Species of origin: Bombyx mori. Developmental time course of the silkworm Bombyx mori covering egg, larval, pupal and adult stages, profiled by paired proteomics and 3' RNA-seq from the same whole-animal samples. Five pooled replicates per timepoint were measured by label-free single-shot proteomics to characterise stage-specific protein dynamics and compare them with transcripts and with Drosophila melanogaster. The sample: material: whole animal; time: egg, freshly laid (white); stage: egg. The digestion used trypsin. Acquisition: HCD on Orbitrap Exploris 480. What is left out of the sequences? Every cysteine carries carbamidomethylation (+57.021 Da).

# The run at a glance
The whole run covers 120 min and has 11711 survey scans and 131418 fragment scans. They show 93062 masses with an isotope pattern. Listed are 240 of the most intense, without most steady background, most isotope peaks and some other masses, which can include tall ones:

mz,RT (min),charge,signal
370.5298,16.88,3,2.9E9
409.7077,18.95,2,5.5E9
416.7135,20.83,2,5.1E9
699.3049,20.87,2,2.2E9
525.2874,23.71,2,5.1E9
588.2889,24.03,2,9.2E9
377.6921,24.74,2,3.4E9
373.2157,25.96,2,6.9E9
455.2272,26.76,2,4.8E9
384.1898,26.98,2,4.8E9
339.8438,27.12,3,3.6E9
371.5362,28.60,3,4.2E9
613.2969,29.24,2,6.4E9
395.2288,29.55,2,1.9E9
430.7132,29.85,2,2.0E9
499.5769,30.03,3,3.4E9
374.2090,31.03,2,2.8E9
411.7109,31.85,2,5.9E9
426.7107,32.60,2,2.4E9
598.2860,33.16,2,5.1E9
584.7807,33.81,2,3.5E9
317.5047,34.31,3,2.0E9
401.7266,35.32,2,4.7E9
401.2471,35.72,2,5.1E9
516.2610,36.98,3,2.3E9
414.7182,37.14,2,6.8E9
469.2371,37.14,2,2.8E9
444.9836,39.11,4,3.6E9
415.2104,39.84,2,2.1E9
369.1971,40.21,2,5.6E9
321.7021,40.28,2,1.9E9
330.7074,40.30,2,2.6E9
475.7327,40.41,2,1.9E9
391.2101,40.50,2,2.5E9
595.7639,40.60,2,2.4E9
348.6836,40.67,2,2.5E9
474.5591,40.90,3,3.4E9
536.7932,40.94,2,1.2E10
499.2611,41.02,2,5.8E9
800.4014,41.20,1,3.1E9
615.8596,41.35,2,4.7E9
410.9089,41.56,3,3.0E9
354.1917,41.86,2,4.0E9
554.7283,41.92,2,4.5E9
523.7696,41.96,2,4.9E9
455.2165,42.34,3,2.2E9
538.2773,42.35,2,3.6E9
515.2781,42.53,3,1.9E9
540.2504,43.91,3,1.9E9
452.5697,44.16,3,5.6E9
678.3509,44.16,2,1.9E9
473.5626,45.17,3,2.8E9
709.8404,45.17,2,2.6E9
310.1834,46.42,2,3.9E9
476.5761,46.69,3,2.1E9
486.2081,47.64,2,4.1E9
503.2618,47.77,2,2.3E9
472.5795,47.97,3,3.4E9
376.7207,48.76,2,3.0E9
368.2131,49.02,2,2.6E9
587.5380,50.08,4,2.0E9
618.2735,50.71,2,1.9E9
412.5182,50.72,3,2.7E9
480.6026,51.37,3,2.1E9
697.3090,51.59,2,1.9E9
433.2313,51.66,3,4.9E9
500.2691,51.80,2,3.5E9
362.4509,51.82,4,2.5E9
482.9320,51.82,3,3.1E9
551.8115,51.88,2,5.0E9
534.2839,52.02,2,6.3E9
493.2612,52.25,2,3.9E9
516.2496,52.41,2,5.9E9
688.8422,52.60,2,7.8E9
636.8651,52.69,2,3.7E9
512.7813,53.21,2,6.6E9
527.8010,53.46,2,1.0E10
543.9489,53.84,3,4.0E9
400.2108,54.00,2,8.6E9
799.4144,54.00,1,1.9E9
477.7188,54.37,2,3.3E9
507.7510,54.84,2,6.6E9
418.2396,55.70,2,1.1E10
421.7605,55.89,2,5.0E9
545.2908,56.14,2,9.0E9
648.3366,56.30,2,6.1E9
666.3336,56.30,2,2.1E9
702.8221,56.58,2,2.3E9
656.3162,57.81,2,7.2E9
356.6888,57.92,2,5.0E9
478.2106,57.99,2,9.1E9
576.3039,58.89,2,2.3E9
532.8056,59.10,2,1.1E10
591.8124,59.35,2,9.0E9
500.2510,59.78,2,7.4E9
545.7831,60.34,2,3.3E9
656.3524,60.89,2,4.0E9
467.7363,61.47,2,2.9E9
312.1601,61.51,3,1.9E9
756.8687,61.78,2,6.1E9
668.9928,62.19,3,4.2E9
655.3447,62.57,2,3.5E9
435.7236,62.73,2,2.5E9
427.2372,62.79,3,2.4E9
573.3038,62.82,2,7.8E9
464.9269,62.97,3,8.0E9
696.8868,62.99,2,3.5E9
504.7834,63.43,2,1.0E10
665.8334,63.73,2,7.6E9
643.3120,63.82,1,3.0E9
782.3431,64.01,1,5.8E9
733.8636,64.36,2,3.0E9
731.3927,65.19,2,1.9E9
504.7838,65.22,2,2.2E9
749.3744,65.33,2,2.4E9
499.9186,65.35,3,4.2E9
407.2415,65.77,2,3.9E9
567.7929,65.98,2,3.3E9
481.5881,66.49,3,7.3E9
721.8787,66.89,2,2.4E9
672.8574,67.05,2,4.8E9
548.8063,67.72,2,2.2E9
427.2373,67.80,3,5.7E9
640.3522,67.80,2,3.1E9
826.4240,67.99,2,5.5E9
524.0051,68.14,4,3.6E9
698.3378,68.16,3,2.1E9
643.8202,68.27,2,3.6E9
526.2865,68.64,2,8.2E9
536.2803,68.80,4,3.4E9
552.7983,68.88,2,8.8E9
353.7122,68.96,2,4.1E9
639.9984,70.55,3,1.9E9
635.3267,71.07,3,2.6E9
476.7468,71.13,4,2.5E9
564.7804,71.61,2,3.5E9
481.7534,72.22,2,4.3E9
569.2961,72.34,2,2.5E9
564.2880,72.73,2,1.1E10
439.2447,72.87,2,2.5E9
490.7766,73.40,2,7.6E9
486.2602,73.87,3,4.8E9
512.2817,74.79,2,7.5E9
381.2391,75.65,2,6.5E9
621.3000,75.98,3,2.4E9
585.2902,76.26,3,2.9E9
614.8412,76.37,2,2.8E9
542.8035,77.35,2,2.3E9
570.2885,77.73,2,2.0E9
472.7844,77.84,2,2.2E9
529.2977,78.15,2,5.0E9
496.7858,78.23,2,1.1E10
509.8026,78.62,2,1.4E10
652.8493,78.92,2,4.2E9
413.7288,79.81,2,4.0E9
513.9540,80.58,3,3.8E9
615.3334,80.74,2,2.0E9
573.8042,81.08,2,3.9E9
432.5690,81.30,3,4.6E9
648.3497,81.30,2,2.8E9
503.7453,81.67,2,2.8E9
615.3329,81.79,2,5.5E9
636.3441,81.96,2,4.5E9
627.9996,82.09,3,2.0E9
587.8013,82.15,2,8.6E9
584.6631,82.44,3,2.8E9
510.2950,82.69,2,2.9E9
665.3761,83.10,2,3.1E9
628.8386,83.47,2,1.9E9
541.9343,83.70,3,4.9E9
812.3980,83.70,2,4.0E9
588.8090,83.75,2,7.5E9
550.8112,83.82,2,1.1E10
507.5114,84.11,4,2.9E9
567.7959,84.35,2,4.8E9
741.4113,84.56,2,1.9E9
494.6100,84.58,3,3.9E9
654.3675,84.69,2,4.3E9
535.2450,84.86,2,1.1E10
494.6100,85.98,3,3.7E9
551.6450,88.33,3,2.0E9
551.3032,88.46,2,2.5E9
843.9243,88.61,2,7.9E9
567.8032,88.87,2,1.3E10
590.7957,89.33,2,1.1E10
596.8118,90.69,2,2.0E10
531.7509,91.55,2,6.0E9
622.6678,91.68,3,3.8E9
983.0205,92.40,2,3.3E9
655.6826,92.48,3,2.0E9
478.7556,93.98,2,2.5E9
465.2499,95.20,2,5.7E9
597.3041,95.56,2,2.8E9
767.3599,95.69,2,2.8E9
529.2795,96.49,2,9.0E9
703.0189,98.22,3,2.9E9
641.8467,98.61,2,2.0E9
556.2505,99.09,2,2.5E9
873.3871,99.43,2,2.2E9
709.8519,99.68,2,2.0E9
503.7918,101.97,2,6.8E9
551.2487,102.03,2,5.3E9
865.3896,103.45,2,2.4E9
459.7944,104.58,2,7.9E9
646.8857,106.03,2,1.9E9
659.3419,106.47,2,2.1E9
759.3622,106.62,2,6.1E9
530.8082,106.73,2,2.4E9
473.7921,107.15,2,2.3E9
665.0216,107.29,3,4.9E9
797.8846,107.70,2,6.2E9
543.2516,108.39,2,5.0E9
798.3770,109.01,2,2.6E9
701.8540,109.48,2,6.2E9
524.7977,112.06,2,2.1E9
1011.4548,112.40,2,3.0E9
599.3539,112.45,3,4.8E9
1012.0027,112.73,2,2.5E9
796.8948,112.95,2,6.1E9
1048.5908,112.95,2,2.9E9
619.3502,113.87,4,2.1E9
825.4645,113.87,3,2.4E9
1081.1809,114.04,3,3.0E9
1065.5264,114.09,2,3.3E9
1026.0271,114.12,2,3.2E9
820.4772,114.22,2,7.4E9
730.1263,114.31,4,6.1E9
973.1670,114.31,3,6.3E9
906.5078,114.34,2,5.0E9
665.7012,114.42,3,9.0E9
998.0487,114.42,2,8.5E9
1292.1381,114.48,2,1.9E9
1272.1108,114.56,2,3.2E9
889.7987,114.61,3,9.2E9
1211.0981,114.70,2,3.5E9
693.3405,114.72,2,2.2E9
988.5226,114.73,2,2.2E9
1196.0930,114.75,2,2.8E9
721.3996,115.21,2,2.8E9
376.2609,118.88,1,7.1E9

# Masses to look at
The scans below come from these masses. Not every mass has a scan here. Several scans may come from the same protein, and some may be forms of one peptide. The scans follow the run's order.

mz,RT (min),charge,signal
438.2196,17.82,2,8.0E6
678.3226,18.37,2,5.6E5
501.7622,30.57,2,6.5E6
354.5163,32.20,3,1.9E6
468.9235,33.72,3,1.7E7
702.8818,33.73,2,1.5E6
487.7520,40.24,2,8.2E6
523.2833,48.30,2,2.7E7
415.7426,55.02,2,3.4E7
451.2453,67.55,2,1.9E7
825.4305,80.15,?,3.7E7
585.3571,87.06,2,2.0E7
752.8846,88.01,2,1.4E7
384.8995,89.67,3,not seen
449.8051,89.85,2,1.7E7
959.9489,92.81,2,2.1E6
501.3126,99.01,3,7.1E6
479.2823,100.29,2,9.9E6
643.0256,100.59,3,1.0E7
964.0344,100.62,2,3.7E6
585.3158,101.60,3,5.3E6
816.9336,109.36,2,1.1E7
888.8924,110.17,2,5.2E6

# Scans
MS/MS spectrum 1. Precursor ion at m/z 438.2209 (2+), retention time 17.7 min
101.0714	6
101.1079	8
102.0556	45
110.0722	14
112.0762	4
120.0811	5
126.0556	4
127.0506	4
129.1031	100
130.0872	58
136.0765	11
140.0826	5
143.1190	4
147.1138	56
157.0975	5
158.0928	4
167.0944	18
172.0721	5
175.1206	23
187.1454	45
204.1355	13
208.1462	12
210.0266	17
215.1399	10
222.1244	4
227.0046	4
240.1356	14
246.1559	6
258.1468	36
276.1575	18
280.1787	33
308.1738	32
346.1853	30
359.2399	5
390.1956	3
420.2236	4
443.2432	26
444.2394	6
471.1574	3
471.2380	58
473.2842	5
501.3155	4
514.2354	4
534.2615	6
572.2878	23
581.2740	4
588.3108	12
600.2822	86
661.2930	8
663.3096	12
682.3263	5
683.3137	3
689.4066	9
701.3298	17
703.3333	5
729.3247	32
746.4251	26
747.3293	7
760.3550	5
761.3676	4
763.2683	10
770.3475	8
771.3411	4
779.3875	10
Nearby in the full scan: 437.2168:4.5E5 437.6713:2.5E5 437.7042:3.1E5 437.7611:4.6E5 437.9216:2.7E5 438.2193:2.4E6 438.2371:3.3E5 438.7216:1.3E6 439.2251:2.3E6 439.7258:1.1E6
Peak assignments: none made
Match: not identified

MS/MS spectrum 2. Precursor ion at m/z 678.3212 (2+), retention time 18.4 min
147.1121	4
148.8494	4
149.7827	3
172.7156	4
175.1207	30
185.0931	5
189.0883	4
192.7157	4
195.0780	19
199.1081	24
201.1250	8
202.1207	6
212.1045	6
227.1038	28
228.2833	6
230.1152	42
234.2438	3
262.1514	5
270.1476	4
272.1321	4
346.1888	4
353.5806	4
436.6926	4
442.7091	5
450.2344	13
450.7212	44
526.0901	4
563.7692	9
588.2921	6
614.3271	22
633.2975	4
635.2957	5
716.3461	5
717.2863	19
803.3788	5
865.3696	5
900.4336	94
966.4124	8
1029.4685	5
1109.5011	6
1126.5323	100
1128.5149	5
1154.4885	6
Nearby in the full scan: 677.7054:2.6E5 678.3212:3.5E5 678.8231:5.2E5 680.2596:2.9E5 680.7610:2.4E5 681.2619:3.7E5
Peak assignments:
ion	m/z
y1 +R	175.1207
y3 +GN	346.1888
y5 +NQ	588.2921
y6 +Q	716.3461
y7 +S	803.3788
y8 +P	900.4336
y8^2	450.7212
y9 +E	1029.4685
y10 +P	1126.5323
y10^2	563.7692
b2 +TQ	230.1152
y2-17	272.1321
y10-17	1109.5011
b2-18	212.1045
b8-17	865.3696
a2	202.1207
internal-PS	185.0931
internal-PE-28	199.1081
internal-PE	227.1038
Match: TQPEPSQNQGNR
Confidence: very high, 99%
Alternatives: nothing close

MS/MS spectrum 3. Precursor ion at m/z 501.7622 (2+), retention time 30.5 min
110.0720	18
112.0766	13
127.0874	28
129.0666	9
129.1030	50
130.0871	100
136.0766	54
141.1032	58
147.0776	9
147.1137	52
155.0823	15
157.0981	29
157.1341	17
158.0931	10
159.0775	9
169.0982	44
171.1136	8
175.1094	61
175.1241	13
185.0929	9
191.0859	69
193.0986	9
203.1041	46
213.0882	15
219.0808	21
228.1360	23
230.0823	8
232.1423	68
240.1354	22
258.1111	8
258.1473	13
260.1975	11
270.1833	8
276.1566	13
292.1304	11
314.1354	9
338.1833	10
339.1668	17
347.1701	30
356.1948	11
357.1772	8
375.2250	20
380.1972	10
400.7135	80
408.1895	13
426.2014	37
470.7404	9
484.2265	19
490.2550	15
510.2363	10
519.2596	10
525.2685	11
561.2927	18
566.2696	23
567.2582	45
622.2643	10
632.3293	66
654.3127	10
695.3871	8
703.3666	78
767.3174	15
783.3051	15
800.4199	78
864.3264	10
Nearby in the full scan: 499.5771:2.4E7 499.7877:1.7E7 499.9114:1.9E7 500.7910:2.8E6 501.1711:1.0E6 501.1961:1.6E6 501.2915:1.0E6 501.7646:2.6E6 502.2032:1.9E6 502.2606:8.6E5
Peak assignments:
ion	m/z
y1 +K	147.1137
y2 +E	276.1566
y3 +V	375.2250
y4 +D	490.2550
y5 +A	561.2927
y6 +A	632.3293
y7 +A	703.3666
y8 +P	800.4199
y8^2	400.7135
b2 +TT	203.1041
y1-18	129.1030
y1-17	130.0871
y2-18	258.1473
b2-18	185.0929
a2	175.1094
internal-PAA	240.1354
internal-AAD	258.1111
internal-AADV	357.1772
internal-PAAAD	426.2014
internal-PAAADV	525.2685
Match: TTPAAADVEK
Confidence: very high, 99%
Alternatives: nothing close

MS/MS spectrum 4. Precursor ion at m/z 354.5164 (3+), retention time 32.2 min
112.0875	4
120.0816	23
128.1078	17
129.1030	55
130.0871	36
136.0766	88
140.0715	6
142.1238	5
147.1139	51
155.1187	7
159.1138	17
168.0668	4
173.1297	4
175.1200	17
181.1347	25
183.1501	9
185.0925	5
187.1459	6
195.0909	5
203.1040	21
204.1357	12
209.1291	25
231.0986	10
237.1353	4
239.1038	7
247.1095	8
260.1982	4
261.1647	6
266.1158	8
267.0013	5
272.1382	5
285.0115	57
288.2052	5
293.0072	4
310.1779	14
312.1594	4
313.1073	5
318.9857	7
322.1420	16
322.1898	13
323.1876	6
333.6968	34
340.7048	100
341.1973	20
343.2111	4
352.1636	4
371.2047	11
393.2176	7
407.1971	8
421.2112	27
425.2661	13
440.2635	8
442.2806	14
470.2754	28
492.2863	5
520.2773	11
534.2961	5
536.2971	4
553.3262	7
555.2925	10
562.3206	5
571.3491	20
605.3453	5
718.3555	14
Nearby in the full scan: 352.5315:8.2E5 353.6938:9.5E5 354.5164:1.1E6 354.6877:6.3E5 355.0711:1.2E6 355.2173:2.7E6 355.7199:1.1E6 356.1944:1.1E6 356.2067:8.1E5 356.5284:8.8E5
Peak assignments:
ion	m/z
y1 +K	147.1139
y2 +G	204.1357
y3 +H	341.1973
y4 +V	440.2635
y5 +D	555.2925
y6 +Y	718.3555
y1-18	129.1030
y1-17	130.0871
y3-18	323.1876
a2	187.1459
internal-DVH	352.1636
imm. Y	136.0766
Match: LTEYDVHGK
Confidence: very high, 99%
Alternatives: nothing close

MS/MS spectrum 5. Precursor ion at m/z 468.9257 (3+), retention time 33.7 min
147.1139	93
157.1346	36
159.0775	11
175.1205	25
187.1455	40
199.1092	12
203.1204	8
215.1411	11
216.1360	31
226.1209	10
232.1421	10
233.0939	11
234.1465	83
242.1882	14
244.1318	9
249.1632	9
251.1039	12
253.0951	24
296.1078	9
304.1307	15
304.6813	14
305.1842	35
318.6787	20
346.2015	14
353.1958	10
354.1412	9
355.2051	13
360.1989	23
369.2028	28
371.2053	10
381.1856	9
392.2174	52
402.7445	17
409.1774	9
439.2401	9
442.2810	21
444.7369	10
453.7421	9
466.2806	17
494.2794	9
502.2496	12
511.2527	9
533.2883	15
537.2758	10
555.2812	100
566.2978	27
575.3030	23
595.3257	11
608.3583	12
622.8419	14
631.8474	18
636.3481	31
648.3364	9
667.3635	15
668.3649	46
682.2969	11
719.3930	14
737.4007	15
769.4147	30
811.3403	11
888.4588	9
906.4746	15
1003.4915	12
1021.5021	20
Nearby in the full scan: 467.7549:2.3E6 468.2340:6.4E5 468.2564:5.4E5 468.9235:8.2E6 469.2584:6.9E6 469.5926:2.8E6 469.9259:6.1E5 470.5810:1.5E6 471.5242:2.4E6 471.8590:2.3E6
Peak assignments:
ion	m/z
y1 +K	147.1139
y2 +S	234.1465
y3 +A	305.1842
y4 +S	392.2174
y5 +Y	555.2812
y6 +I	668.3649
y7 +T	769.4147
y8 +H	906.4746
y8^2	453.7421
y9 +D	1021.5021
y9^2	511.2527
y10^2 +K	575.3030
y11^2 +L	631.8474
y12^2 +A	667.3635
b6	636.3481
b6^2	318.6787
b7 +T	737.4007
b7^2	369.2028
y2-18	216.1360
y5-18	537.2758
y8-18	888.4588
y8-18^2	444.7369
y9-18	1003.4915
y9-18^2	502.2496
y10-18^2	566.2978
y11-18^2	622.8419
b7-18	719.3930
b7-18^2	360.1989
a6	608.3583
internal-SA	159.0775
internal-TI-28	187.1455
internal-TI	215.1411
internal-YS-18	233.0939
internal-LK	242.1882
internal-KD	244.1318
internal-YS	251.1039
internal-DH	253.0951
internal-DHT	354.1412
internal-YSAS	409.1774
internal-LKDH	494.2794
Match: AALKDHTIYSASK
Confidence: very high, 99%
Alternatives: nothing close

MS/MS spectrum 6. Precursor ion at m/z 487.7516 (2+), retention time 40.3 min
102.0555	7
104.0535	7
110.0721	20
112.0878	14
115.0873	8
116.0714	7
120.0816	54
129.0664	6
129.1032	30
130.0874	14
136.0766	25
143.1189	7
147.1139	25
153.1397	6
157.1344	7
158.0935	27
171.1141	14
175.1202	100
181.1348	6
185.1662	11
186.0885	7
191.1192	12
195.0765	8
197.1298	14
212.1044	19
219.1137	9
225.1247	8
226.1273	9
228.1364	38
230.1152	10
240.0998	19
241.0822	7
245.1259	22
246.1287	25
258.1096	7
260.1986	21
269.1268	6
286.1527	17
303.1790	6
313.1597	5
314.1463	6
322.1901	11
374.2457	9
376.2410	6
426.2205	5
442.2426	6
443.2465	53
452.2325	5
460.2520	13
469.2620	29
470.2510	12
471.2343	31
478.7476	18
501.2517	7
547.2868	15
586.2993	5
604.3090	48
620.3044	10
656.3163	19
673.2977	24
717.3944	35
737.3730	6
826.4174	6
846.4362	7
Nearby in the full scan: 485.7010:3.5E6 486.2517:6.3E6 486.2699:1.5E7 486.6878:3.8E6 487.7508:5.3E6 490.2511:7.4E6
Peak assignments:
ion	m/z
y1 +R	175.1202
y4 +GLD	460.2520
y5 +S	547.2868
y6 +G	604.3090
y7 +L	717.3944
y8 +E	846.4362
b2 +QE	258.1096
y1-17	158.0935
y4-18	442.2426
y6-18	586.2993
b2-18	240.0998
b2-17	241.0822
a2	230.1152
p-18^2	478.7476
imm. E	102.0555
imm. R-17	112.0878
Match: QELGSGLDR
Confidence: very high, 99%
Alternatives: nothing close

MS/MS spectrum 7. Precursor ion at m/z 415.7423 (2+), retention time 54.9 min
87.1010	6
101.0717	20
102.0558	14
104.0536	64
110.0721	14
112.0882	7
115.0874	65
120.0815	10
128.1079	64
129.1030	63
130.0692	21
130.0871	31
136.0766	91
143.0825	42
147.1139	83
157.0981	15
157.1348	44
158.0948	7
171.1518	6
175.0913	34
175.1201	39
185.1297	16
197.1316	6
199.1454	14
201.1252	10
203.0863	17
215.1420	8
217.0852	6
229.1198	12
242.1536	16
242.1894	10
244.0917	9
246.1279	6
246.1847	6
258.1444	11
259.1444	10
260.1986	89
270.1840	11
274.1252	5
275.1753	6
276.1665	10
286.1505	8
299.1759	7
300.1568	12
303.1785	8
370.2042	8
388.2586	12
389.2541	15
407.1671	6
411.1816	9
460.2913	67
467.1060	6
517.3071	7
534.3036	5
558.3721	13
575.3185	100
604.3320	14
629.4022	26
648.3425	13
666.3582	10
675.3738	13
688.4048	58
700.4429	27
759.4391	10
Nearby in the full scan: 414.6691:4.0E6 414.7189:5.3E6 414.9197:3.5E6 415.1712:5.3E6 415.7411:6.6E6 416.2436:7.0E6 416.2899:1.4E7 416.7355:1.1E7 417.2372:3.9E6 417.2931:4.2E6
Peak assignments:
ion	m/z
y1 +R	175.1201
y2 +T	276.1665
y3 +L	389.2541
y4 +A	460.2913
y5 +D	575.3185
y6 +L	688.4048
y7 +A	759.4391
b2 +AA	143.0825
y1-17	158.0948
y2-17	259.1444
a2	115.0874
internal-ALD	300.1568
imm. R-17	112.0882
Match: AALDALTR
Confidence: very high, 99%
Alternatives: nothing close

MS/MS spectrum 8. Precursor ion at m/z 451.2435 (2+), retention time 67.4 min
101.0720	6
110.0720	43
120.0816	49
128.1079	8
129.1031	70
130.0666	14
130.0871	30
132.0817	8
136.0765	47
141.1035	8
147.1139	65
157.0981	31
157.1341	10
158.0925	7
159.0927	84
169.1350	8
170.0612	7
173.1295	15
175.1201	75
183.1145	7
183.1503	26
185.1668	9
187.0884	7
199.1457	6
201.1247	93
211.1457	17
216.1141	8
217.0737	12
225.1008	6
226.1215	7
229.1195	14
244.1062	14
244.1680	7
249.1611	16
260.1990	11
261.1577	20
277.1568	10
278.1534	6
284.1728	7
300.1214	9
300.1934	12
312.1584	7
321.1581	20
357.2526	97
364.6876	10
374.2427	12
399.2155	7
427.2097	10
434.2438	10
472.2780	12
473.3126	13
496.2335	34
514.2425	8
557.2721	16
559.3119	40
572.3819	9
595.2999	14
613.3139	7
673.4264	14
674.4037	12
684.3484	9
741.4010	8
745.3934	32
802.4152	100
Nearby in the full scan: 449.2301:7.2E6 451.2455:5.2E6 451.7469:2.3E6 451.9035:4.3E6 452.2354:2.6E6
Peak assignments:
ion	m/z
y1 +K	147.1139
y2 +I	260.1990
y3 +P	357.2526
y4 +D	472.2780
y5 +S	559.3119
y6 +W	745.3934
y7 +G	802.4152
b2 +VG	157.0981
y1-17	130.0871
y6-17^2	364.6876
a2	129.1031
internal-PI-28	183.1503
internal-PI	211.1457
internal-SDP	300.1214
imm. W	159.0927
Match: VGWSDPIK
Confidence: very high, 99%
Alternatives: nothing close

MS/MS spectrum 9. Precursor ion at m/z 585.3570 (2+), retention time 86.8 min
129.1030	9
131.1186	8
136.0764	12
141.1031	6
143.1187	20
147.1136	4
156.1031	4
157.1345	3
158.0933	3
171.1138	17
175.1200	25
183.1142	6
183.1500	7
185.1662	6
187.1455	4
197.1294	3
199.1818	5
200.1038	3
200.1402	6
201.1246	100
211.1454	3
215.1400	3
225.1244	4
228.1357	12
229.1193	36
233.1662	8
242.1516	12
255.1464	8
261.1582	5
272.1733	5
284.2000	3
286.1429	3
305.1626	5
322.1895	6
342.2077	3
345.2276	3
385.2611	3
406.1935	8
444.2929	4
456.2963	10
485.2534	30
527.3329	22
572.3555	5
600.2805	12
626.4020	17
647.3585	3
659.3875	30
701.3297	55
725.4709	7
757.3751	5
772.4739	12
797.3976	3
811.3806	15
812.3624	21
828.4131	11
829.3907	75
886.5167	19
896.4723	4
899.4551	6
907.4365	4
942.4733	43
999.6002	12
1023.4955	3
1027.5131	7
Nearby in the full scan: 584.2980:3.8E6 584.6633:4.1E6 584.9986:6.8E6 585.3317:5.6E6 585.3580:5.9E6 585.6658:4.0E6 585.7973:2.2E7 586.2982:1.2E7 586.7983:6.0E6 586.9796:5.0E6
Peak assignments:
ion	m/z
y1 +R	175.1200
y3 +VA	345.2276
y4 +V	444.2929
y5 +Q	572.3555
y6 +S	659.3875
y7 +I	772.4739
y8 +N	886.5167
y9 +L	999.6002
b2 +AV	171.1138
b3 +L	284.2000
y1-17	158.0933
a2	143.1187
Match: AVLNISQVVAR
Confidence: very high, 99%
Alternatives: nothing close
Probably mixed in: DIIQTDYFR, charge 2, m/z 585.80; its peaks: b2 229.1193, y2 322.1895, y3 485.2534, y4 600.2805, y5 701.3297, y6 829.3907, y7 942.4733

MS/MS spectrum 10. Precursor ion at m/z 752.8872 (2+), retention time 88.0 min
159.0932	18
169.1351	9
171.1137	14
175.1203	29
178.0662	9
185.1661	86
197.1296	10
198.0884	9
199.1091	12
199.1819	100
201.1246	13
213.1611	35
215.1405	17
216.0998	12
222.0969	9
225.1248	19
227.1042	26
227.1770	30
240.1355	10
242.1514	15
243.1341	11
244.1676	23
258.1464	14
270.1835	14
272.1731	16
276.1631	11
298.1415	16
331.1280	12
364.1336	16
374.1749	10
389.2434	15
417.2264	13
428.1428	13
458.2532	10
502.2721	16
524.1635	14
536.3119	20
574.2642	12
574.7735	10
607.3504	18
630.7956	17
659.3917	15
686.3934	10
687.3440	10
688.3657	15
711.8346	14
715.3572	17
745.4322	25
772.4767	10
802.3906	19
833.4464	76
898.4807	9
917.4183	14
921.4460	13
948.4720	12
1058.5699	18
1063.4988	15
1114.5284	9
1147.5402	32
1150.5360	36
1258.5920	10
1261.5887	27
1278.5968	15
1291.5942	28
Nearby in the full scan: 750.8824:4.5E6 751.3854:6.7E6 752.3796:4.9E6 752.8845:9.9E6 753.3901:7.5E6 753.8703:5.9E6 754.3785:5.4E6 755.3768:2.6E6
Peak assignments:
ion	m/z
y3 +LEK	389.2434
y4 +F	536.3119
y5 +A	607.3504
y7 +PE	833.4464
y7^2	417.2264
y8 +D	948.4720
y9 +D	1063.4988
y10 +S	1150.5360
y11 +Q	1278.5968
b2 +LI	227.1770
y2-18	258.1464
y11-18^2	630.7956
y12-18^2	687.3440
a2	199.1819
internal-PEA	298.1415
internal-QSD	331.1280
Match: LIQSDDPEAFLEK
Confidence: very high, 99%
Alternatives: nothing close
Probably mixed in: QKAEVYSHVHMELISVDQDSGAEWPR, charge 4, m/z 753.62; its peaks: y1 175.1203, y2 272.1731, y3 458.2532, y6 715.3572, y7 802.3906, y8 917.4183

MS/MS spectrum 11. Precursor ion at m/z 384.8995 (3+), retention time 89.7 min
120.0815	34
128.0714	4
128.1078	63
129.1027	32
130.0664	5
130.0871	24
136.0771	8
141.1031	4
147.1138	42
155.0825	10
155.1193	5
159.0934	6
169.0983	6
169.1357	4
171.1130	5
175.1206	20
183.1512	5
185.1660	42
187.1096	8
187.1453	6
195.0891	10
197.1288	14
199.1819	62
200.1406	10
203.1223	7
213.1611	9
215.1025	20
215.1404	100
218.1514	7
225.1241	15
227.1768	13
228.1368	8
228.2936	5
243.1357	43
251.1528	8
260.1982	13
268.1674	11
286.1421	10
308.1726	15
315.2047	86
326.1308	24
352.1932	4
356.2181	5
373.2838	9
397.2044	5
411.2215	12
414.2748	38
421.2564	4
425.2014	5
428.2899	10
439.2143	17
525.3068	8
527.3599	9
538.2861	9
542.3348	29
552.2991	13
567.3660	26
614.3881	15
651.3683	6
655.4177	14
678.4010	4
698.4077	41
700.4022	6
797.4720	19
Peak assignments:
ion	m/z
y1 +K	147.1138
y2 +L	260.1982
y3 +L	373.2838
y3^2	187.1453
y5 +GH	567.3660
y6 +M	698.4077
y7 +V	797.4720
b2 +LE	243.1357
b3 +L	356.2181
y1-18	129.1027
y1-17	130.0871
b2-18	225.1241
a2	215.1404
internal-GHL	308.1726
internal-MGH	326.1308
internal-GHLL	421.2564
internal-VMGH	425.2014
internal-MGHL	439.2143
Match: LELVMGHLLK
Confidence: very high, 99%
Alternatives: nothing close

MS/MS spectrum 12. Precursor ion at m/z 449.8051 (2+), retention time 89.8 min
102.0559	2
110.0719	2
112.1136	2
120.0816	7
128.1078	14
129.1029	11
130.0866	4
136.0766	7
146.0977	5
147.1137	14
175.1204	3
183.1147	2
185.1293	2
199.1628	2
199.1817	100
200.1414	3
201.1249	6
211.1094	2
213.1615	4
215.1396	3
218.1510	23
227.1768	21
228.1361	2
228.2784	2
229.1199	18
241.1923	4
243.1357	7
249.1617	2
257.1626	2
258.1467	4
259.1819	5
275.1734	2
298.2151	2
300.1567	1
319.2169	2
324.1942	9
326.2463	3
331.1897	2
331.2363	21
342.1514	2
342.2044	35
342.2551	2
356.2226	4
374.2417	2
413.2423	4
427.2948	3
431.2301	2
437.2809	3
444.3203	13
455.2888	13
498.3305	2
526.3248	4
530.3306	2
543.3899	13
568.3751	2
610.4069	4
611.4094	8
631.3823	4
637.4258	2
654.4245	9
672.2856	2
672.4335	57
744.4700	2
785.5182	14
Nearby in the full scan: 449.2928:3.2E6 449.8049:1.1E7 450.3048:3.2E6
Peak assignments:
ion	m/z
y1 +K	147.1137
y2 +A	218.1510
y3 +L	331.2363
y4 +L	444.3203
y5 +V	543.3899
y6 +E	672.4335
y7 +I	785.5182
b2 +LI	227.1768
b3 +E	356.2226
b4 +V	455.2888
b5 +L	568.3751
y1-18	129.1029
y1-17	130.0866
y2-18	200.1414
y2-17	201.1249
y4-17	427.2948
y6-18	654.4245
b4-18	437.2809
a2	199.1817
internal-LA	185.1293
internal-EV-18	211.1094
internal-VL	213.1615
internal-IE-28	215.1396
internal-EV	229.1199
internal-IE	243.1357
internal-LLA	298.2151
internal-IEV-18	324.1942
internal-VLL	326.2463
internal-IEV	342.2044
imm. E	102.0559
Match: LIEVLLAK
Confidence: very high, 99%
Alternatives: nothing close

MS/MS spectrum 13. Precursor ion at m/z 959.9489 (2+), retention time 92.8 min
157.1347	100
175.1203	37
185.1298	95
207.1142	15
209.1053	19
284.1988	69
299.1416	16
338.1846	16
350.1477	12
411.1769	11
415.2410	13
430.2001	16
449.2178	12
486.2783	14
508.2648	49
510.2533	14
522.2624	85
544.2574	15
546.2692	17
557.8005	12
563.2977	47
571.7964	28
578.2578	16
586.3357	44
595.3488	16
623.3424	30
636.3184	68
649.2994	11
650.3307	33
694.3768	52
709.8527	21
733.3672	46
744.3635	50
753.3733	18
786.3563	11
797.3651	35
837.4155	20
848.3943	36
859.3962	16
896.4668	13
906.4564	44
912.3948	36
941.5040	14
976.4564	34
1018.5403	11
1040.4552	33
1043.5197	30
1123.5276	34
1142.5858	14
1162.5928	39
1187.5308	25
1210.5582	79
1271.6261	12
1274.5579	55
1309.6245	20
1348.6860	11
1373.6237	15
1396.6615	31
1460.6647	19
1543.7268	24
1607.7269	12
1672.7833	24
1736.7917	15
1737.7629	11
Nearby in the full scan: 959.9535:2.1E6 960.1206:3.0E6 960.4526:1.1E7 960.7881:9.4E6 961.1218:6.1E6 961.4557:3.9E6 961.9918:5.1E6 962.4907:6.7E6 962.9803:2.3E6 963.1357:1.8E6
Peak assignments:
ion	m/z
y1 +R	175.1203
y5	586.3357
y9	1018.5403
y11 +GS	1162.5928
y13 +SV	1348.6860
a2	299.1416
Match: YYDESVGSGDFIPLNSR
Confidence: high, 90%
Alternatives: nothing close
Probably mixed in: AIVMAHAPDHVEFSVSFQDM[+15.9949]SPQYR, charge 3, m/z 960.12; its peaks: b2 185.1298, b3 284.1988, y2 338.1846, b4 415.2410, b5 486.2783, y4 563.2977, b6 623.3424, y5 650.3307, b7 694.3768, y6 797.3651, b9 906.4564, y7 912.3948, y8 1040.4552, b10 1043.5197, b11 1142.5858, y9 1187.5308, b12 1271.6261, y10 1274.5579, y11 1373.6237, y12 1460.6647, y13 1607.7269

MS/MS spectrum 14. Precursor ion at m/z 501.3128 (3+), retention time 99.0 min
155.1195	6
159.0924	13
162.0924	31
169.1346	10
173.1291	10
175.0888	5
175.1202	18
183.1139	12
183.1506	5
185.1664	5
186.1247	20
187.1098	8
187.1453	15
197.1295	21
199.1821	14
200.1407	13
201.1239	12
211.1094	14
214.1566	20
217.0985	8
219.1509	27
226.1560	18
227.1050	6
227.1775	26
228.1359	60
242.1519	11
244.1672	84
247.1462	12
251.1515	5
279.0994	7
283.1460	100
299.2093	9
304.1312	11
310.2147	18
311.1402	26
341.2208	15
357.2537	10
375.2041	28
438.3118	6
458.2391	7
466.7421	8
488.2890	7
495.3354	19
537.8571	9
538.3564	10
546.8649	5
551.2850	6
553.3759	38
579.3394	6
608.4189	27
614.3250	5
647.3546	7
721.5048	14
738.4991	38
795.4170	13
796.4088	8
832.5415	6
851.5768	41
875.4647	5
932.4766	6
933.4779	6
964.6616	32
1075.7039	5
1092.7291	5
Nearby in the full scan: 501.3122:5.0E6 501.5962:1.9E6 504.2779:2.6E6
Peak assignments:
ion	m/z
y2 +PK	244.1672
y3 +L	357.2537
y5 +PV	553.3759
y7 +GK	738.4991
y8 +L	851.5768
y9 +I	964.6616
y10 +Q	1092.7291
y10^2	546.8649
b2 +YF	311.1402
y2-18	226.1560
y4-18	438.3118
y10-17	1075.7039
y10-17^2	538.3564
a2	283.1460
internal-LGK	299.2093
internal-PVL	310.2147
internal-VQI	341.2208
internal-FVQ	375.2041
internal-FVQI	488.2890
Match: YFVQILGKPVLPK
Confidence: very high, 99%
Alternatives: nothing close

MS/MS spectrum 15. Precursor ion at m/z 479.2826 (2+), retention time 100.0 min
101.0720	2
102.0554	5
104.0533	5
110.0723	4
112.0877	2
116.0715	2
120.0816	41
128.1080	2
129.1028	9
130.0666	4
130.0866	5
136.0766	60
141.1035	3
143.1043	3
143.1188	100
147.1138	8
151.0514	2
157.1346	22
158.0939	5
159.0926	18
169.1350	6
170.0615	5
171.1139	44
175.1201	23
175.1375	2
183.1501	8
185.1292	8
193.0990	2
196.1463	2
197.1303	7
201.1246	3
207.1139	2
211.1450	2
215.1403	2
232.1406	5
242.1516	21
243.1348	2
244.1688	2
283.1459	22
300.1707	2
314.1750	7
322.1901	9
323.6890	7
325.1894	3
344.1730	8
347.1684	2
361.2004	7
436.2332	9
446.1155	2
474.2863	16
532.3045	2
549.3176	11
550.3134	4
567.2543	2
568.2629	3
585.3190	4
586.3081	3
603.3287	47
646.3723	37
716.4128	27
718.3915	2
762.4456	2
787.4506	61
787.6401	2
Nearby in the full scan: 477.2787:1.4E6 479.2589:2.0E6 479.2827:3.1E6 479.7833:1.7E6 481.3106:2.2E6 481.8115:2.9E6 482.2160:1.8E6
Peak assignments:
ion	m/z
y1 +R	175.1201
y2 +W	361.2004
y3 +L	474.2863
y4 +E	603.3287
y5 +I	716.4128
y6 +A	787.4506
b2 +GI	171.1139
b3 +A	242.1516
y1-17	158.0939
y2-17	344.1730
y4-18	585.3190
y4-17	586.3081
a2	143.1188
internal-IA-28	157.1346
internal-IA	185.1292
internal-IE-28	215.1403
internal-IE	243.1348
internal-LW	300.1707
internal-AIE	314.1750
imm. E	102.0554
imm. R-17	112.0877
imm. W	159.0926
Match: GIAIELWR
Confidence: very high, 99%
Alternatives: nothing close

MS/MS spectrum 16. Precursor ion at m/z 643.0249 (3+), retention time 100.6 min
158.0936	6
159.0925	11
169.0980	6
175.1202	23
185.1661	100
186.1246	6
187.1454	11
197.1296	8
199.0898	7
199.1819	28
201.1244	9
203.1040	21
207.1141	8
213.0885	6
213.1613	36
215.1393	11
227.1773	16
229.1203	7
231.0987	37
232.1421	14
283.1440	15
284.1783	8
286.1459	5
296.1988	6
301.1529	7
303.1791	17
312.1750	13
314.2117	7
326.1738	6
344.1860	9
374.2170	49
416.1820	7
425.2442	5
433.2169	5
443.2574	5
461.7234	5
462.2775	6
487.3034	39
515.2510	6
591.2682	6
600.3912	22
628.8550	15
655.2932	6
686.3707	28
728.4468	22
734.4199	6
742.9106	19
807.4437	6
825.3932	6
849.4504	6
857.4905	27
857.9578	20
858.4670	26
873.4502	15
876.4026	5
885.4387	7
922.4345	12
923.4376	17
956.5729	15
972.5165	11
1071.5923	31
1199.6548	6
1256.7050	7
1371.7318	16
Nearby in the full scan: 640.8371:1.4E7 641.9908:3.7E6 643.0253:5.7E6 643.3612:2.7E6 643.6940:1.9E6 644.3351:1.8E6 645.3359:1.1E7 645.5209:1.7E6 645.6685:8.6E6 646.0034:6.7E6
Peak assignments:
ion	m/z
y1 +R	175.1202
y2 +G	232.1421
y3 +A	303.1791
y4 +A	374.2170
y5 +I	487.3034
y6 +L	600.3912
y7 +Q	728.4468
y8 +E	857.4905
y10 +DV	1071.5923
y12 +GK	1256.7050
y12^2	628.8550
y13 +N[+0.9840]	1371.7318
y13^2	686.3707
y14^2 +L	742.9106
y16^2 +TE	857.9578
b2 +VI	213.1613
b3 +T	314.2117
b4 +E	443.2574
y1-17	158.0936
y16-17^2	849.4504
b3-18	296.1988
b4-18	425.2442
a2	185.1661
internal-GK	186.1246
internal-IT-28	187.1454
internal-IT-18	197.1296
internal-LI-28	199.1819
internal-LN[+0.9840]-28	201.1244
internal-TE-28	203.1040
internal-TE-18	213.0885
internal-IT	215.1393
internal-LI	227.1773
internal-LN[+0.9840]	229.1203
internal-TE	231.0987
internal-N[+0.9840]GK	301.1529
internal-ITE-18	326.1738
internal-ITE	344.1860
internal-N[+0.9840]GKD	416.1820
y16^2+i	858.4670
Match: VITELN[+0.9840]GKDVEQLIAAGR
Confidence: very high, 99%
Alternatives: nothing close

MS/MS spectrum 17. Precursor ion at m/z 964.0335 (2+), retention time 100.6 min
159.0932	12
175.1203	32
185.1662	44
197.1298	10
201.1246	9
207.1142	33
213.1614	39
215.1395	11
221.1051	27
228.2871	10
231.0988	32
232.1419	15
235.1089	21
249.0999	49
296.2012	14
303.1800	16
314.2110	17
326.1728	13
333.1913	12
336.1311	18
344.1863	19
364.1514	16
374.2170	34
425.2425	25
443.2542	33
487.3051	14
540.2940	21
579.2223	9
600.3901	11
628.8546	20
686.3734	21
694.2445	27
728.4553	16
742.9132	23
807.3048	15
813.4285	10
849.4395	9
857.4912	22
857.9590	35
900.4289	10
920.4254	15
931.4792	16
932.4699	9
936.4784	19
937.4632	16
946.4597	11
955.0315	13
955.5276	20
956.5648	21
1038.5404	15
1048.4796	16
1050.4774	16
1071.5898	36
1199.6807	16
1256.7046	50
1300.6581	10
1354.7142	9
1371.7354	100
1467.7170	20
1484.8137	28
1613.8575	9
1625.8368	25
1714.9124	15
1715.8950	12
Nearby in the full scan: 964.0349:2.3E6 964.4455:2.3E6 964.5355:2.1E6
The same neutral mass as scan 16, at another charge and at about the same time. Shared peaks include scan 16's y8, y10, y12, y12^2, y13, y13^2, y14^2 and y16^2.
Peak assignments:
ion	m/z
y1 +R	175.1203
y2 +G	232.1419
y3 +A	303.1800
y4 +A	374.2170
y5 +I	487.3051
y6 +L	600.3901
y7 +Q	728.4553
y8 +E	857.4912
y9 +V	956.5648
y10 +D	1071.5898
y11 +K	1199.6807
y12 +G	1256.7046
y12^2	628.8546
y13 +N[+0.9840]	1371.7354
y13^2	686.3734
y14 +L	1484.8137
y14^2	742.9132
y15 +E	1613.8575
y16 +T	1714.9124
y16^2	857.9590
b2 +VI	213.1614
b3 +T	314.2110
b4 +E	443.2542
y13-17	1354.7142
y16-17^2	849.4395
b3-18	296.2012
b4-18	425.2425
a2	185.1662
p-18^2	955.0315
p-17^2	955.5276
internal-IT-18	197.1298
internal-IT	215.1395
internal-TE	231.0988
internal-ITE-18	326.1728
internal-ITE	344.1863
Match: VITELN[+0.9840]GKDVEQLIAAGR
Confidence: very high, 99%
Alternatives: nothing close

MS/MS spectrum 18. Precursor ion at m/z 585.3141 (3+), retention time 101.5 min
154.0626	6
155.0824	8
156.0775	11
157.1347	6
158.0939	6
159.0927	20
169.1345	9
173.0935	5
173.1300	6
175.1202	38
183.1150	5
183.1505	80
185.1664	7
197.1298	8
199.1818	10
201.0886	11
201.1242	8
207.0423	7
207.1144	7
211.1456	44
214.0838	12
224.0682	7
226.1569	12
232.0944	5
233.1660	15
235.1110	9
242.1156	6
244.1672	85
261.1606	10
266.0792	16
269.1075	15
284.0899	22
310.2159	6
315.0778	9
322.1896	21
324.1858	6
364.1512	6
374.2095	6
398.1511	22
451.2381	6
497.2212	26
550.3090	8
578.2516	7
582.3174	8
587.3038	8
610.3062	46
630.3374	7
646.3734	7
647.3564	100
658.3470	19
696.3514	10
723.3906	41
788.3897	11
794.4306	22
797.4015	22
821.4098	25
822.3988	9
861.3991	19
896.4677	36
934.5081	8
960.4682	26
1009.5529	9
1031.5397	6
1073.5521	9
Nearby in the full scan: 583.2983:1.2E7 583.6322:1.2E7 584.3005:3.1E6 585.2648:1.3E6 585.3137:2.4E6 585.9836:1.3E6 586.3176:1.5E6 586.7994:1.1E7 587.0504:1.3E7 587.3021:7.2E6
Peak assignments:
ion	m/z
y2 +PK	244.1672
y5 +EVD	587.3038
y6 +A	658.3470
y7 +Y	821.4098
y9 +PL	1031.5397
b2 +MH	269.1075
b3 +E	398.1511
b4 +V	497.2212
b5 +L	610.3062
b6 +I	723.3906
y2-18	226.1569
internal-YAE	364.1512
internal-PLY	374.2095
Match: MHEVLIPLYAEVDPK
Confidence: very high, 99%
Alternatives: nothing close

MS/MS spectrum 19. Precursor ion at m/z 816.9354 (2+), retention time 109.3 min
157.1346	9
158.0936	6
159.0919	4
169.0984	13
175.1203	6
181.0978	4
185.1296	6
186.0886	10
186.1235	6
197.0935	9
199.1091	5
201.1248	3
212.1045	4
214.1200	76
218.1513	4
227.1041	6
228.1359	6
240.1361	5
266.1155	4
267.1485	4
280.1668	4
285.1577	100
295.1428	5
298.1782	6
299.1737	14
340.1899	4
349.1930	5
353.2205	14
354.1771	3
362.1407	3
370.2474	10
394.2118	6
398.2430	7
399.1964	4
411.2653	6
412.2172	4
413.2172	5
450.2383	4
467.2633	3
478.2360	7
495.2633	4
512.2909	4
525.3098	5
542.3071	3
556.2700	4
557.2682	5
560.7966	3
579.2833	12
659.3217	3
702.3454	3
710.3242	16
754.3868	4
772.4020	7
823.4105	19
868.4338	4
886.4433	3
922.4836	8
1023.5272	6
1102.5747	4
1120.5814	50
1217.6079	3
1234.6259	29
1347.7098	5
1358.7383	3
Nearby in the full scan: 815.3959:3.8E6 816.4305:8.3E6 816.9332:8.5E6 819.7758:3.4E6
Peak assignments:
ion	m/z
y2 +AK	218.1513
y3 +M	349.1930
y4 +E	478.2360
y5 +T	579.2833
y6 +M	710.3242
y7 +I	823.4105
y8 +V	922.4836
y9 +T	1023.5272
y10 +P	1120.5814
y10^2	560.7966
y11 +N	1234.6259
y12 +I	1347.7098
b2 +VN	214.1200
b3 +A	285.1577
b4 +I	398.2430
b5 +N	512.2909
y2-17	201.1248
y10-18	1102.5747
y11-17	1217.6079
b2-17	197.0935
b3-18	267.1485
b5-17	495.2633
a2	186.1235
a4	370.2474
internal-AI-28	157.1346
internal-NA-28	158.0936
internal-PT-18	181.0978
internal-AI	185.1296
internal-NA	186.0886
internal-PT	199.1091
internal-NP	212.1045
internal-IN	228.1359
internal-PTV-18	280.1668
internal-PTV	298.1782
internal-NAI	299.1737
internal-MTE	362.1407
internal-PTVI	411.2653
internal-NAIN	413.2172
internal-PTVIM	542.3071
Match: VNAINPTVIMTEMAK with an M+1 precursor
Confidence: very high, 99%
Alternatives: nothing close

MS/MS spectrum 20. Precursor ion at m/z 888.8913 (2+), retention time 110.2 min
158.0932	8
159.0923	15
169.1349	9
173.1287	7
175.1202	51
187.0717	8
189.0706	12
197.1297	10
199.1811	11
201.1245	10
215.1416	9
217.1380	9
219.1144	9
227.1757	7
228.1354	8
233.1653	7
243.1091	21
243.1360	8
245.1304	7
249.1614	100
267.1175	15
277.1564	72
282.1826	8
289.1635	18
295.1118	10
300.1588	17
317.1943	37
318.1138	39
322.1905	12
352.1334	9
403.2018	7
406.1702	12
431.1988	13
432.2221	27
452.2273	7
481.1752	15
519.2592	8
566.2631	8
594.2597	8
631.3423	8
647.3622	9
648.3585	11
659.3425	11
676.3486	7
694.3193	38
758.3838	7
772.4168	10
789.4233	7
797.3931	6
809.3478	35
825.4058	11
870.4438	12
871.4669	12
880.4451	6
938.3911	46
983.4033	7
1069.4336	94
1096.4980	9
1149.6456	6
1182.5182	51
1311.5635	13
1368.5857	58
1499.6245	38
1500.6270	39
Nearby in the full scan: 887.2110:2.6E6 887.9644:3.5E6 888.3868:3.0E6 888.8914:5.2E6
Peak assignments:
ion	m/z
y1 +R	175.1202
y3 +AA	317.1943
y4 +D	432.2221
y6 +FD	694.3193
y7 +D	809.3478
y8 +E	938.3911
y9 +M	1069.4336
y10 +I	1182.5182
y11 +E	1311.5635
y12 +G	1368.5857
y13 +M	1499.6245
b2 +IY	277.1564
b5 +MGE	594.2597
y1-17	158.0932
a2	249.1614
internal-GE	187.0717
internal-MG	189.0706
internal-EI-28	215.1416
internal-EI	243.1360
internal-YM-28	267.1175
internal-YM	295.1118
internal-GEI	300.1588
internal-MGE	318.1138
internal-YMG	352.1334
internal-MGEI	431.1988
internal-YMGE	481.1752
y13+i	1500.6270
Match: IYMGEIMEDFDDAAR with an M+1 precursor
Confidence: very high, 99%
Alternatives: nothing close

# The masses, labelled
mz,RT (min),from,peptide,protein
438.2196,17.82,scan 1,unknown,-
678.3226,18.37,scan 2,TQPEPSQNQGNR,BCL2-associated athanogene 6 (A0A8R2C816)
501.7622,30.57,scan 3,TTPAAADVEK,RpP2
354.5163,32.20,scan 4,LTEYDVHGK,BCL2-associated athanogene 6 (A0A8R2C816)
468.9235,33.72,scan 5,AALKDHTIYSASK,Ketoreductase domain-containing protein (A0A8R1WJE0)
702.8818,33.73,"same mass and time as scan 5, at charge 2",AALKDHTIYSASK,Ketoreductase domain-containing protein (A0A8R1WJE0)
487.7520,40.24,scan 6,QELGSGLDR,BCL2-associated athanogene 6 (A0A8R2C816)
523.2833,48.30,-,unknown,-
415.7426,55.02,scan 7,AALDALTR,Ketoreductase domain-containing protein (A0A8R1WJE0)
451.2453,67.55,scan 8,VGWSDPIK,Ketoreductase domain-containing protein (A0A8R1WJE0)
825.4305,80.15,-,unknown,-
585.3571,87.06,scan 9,AVLNISQVVAR,Ketoreductase domain-containing protein (A0A8R1WJE0)
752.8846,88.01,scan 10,LIQSDDPEAFLEK,Uncharacterized protein (A0A8R2HTL0)
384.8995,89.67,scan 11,LELVMGHLLK,Uncharacterized protein (A0A8R2HTL0)
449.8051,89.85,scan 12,LIEVLLAK,CS domain-containing protein (A0A8R2ANE1)
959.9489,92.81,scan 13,YYDESVGSGDFIPLNSR,Uncharacterized protein (A0A8R2HTL0)
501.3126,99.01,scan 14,YFVQILGKPVLPK,Uncharacterized protein (A0A8R2HTL0)
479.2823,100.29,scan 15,GIAIELWR,Ketoreductase domain-containing protein (A0A8R1WJE0)
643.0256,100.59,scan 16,VITELN[+0.9840]GKDVEQLIAAGR,RpP2
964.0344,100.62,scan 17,VITELN[+0.9840]GKDVEQLIAAGR,RpP2
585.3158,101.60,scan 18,MHEVLIPLYAEVDPK,CS domain-containing protein (A0A8R2ANE1)
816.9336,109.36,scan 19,VNAINPTVIMTEMAK with an M+1 precursor,Ketoreductase domain-containing protein (A0A8R1WJE0)
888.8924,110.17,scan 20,IYMGEIMEDFDDAAR with an M+1 precursor,BCL2-associated athanogene 6 (A0A8R2C816)

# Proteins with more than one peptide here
- Scans 2, 4, 6 and 20: 4 peptides of BCL2-associated athanogene 6 (A0A8R2C816). These scans cover residues 57-65, 510-521, 601-609 and 912-926 of its 1445 residues.
- Scans 3, 16 and 17: 2 peptides of Large ribosomal subunit protein P2 (RpP2, Q5UAT9). These scans cover residues 16-25 and 42-59 of its 112 residues.
- Scans 5, 7, 8, 9, 15 and 19: 6 peptides of Ketoreductase domain-containing protein (A0A8R1WJE0). These scans cover residues 22-29, 110-120, 141-161 and 174-196 of its 244 residues.
- Scans 10, 11, 13 and 14: 4 peptides of Uncharacterized protein (A0A8R2HTL0). These scans cover residues 93-109, 236-245, 329-341 and 480-492 of its 840 residues.
- Scans 12 and 18: 2 peptides of CS domain-containing protein (101746199, A0A8R2ANE1). These scans cover residues 51-65 and 75-82 of its 157 residues.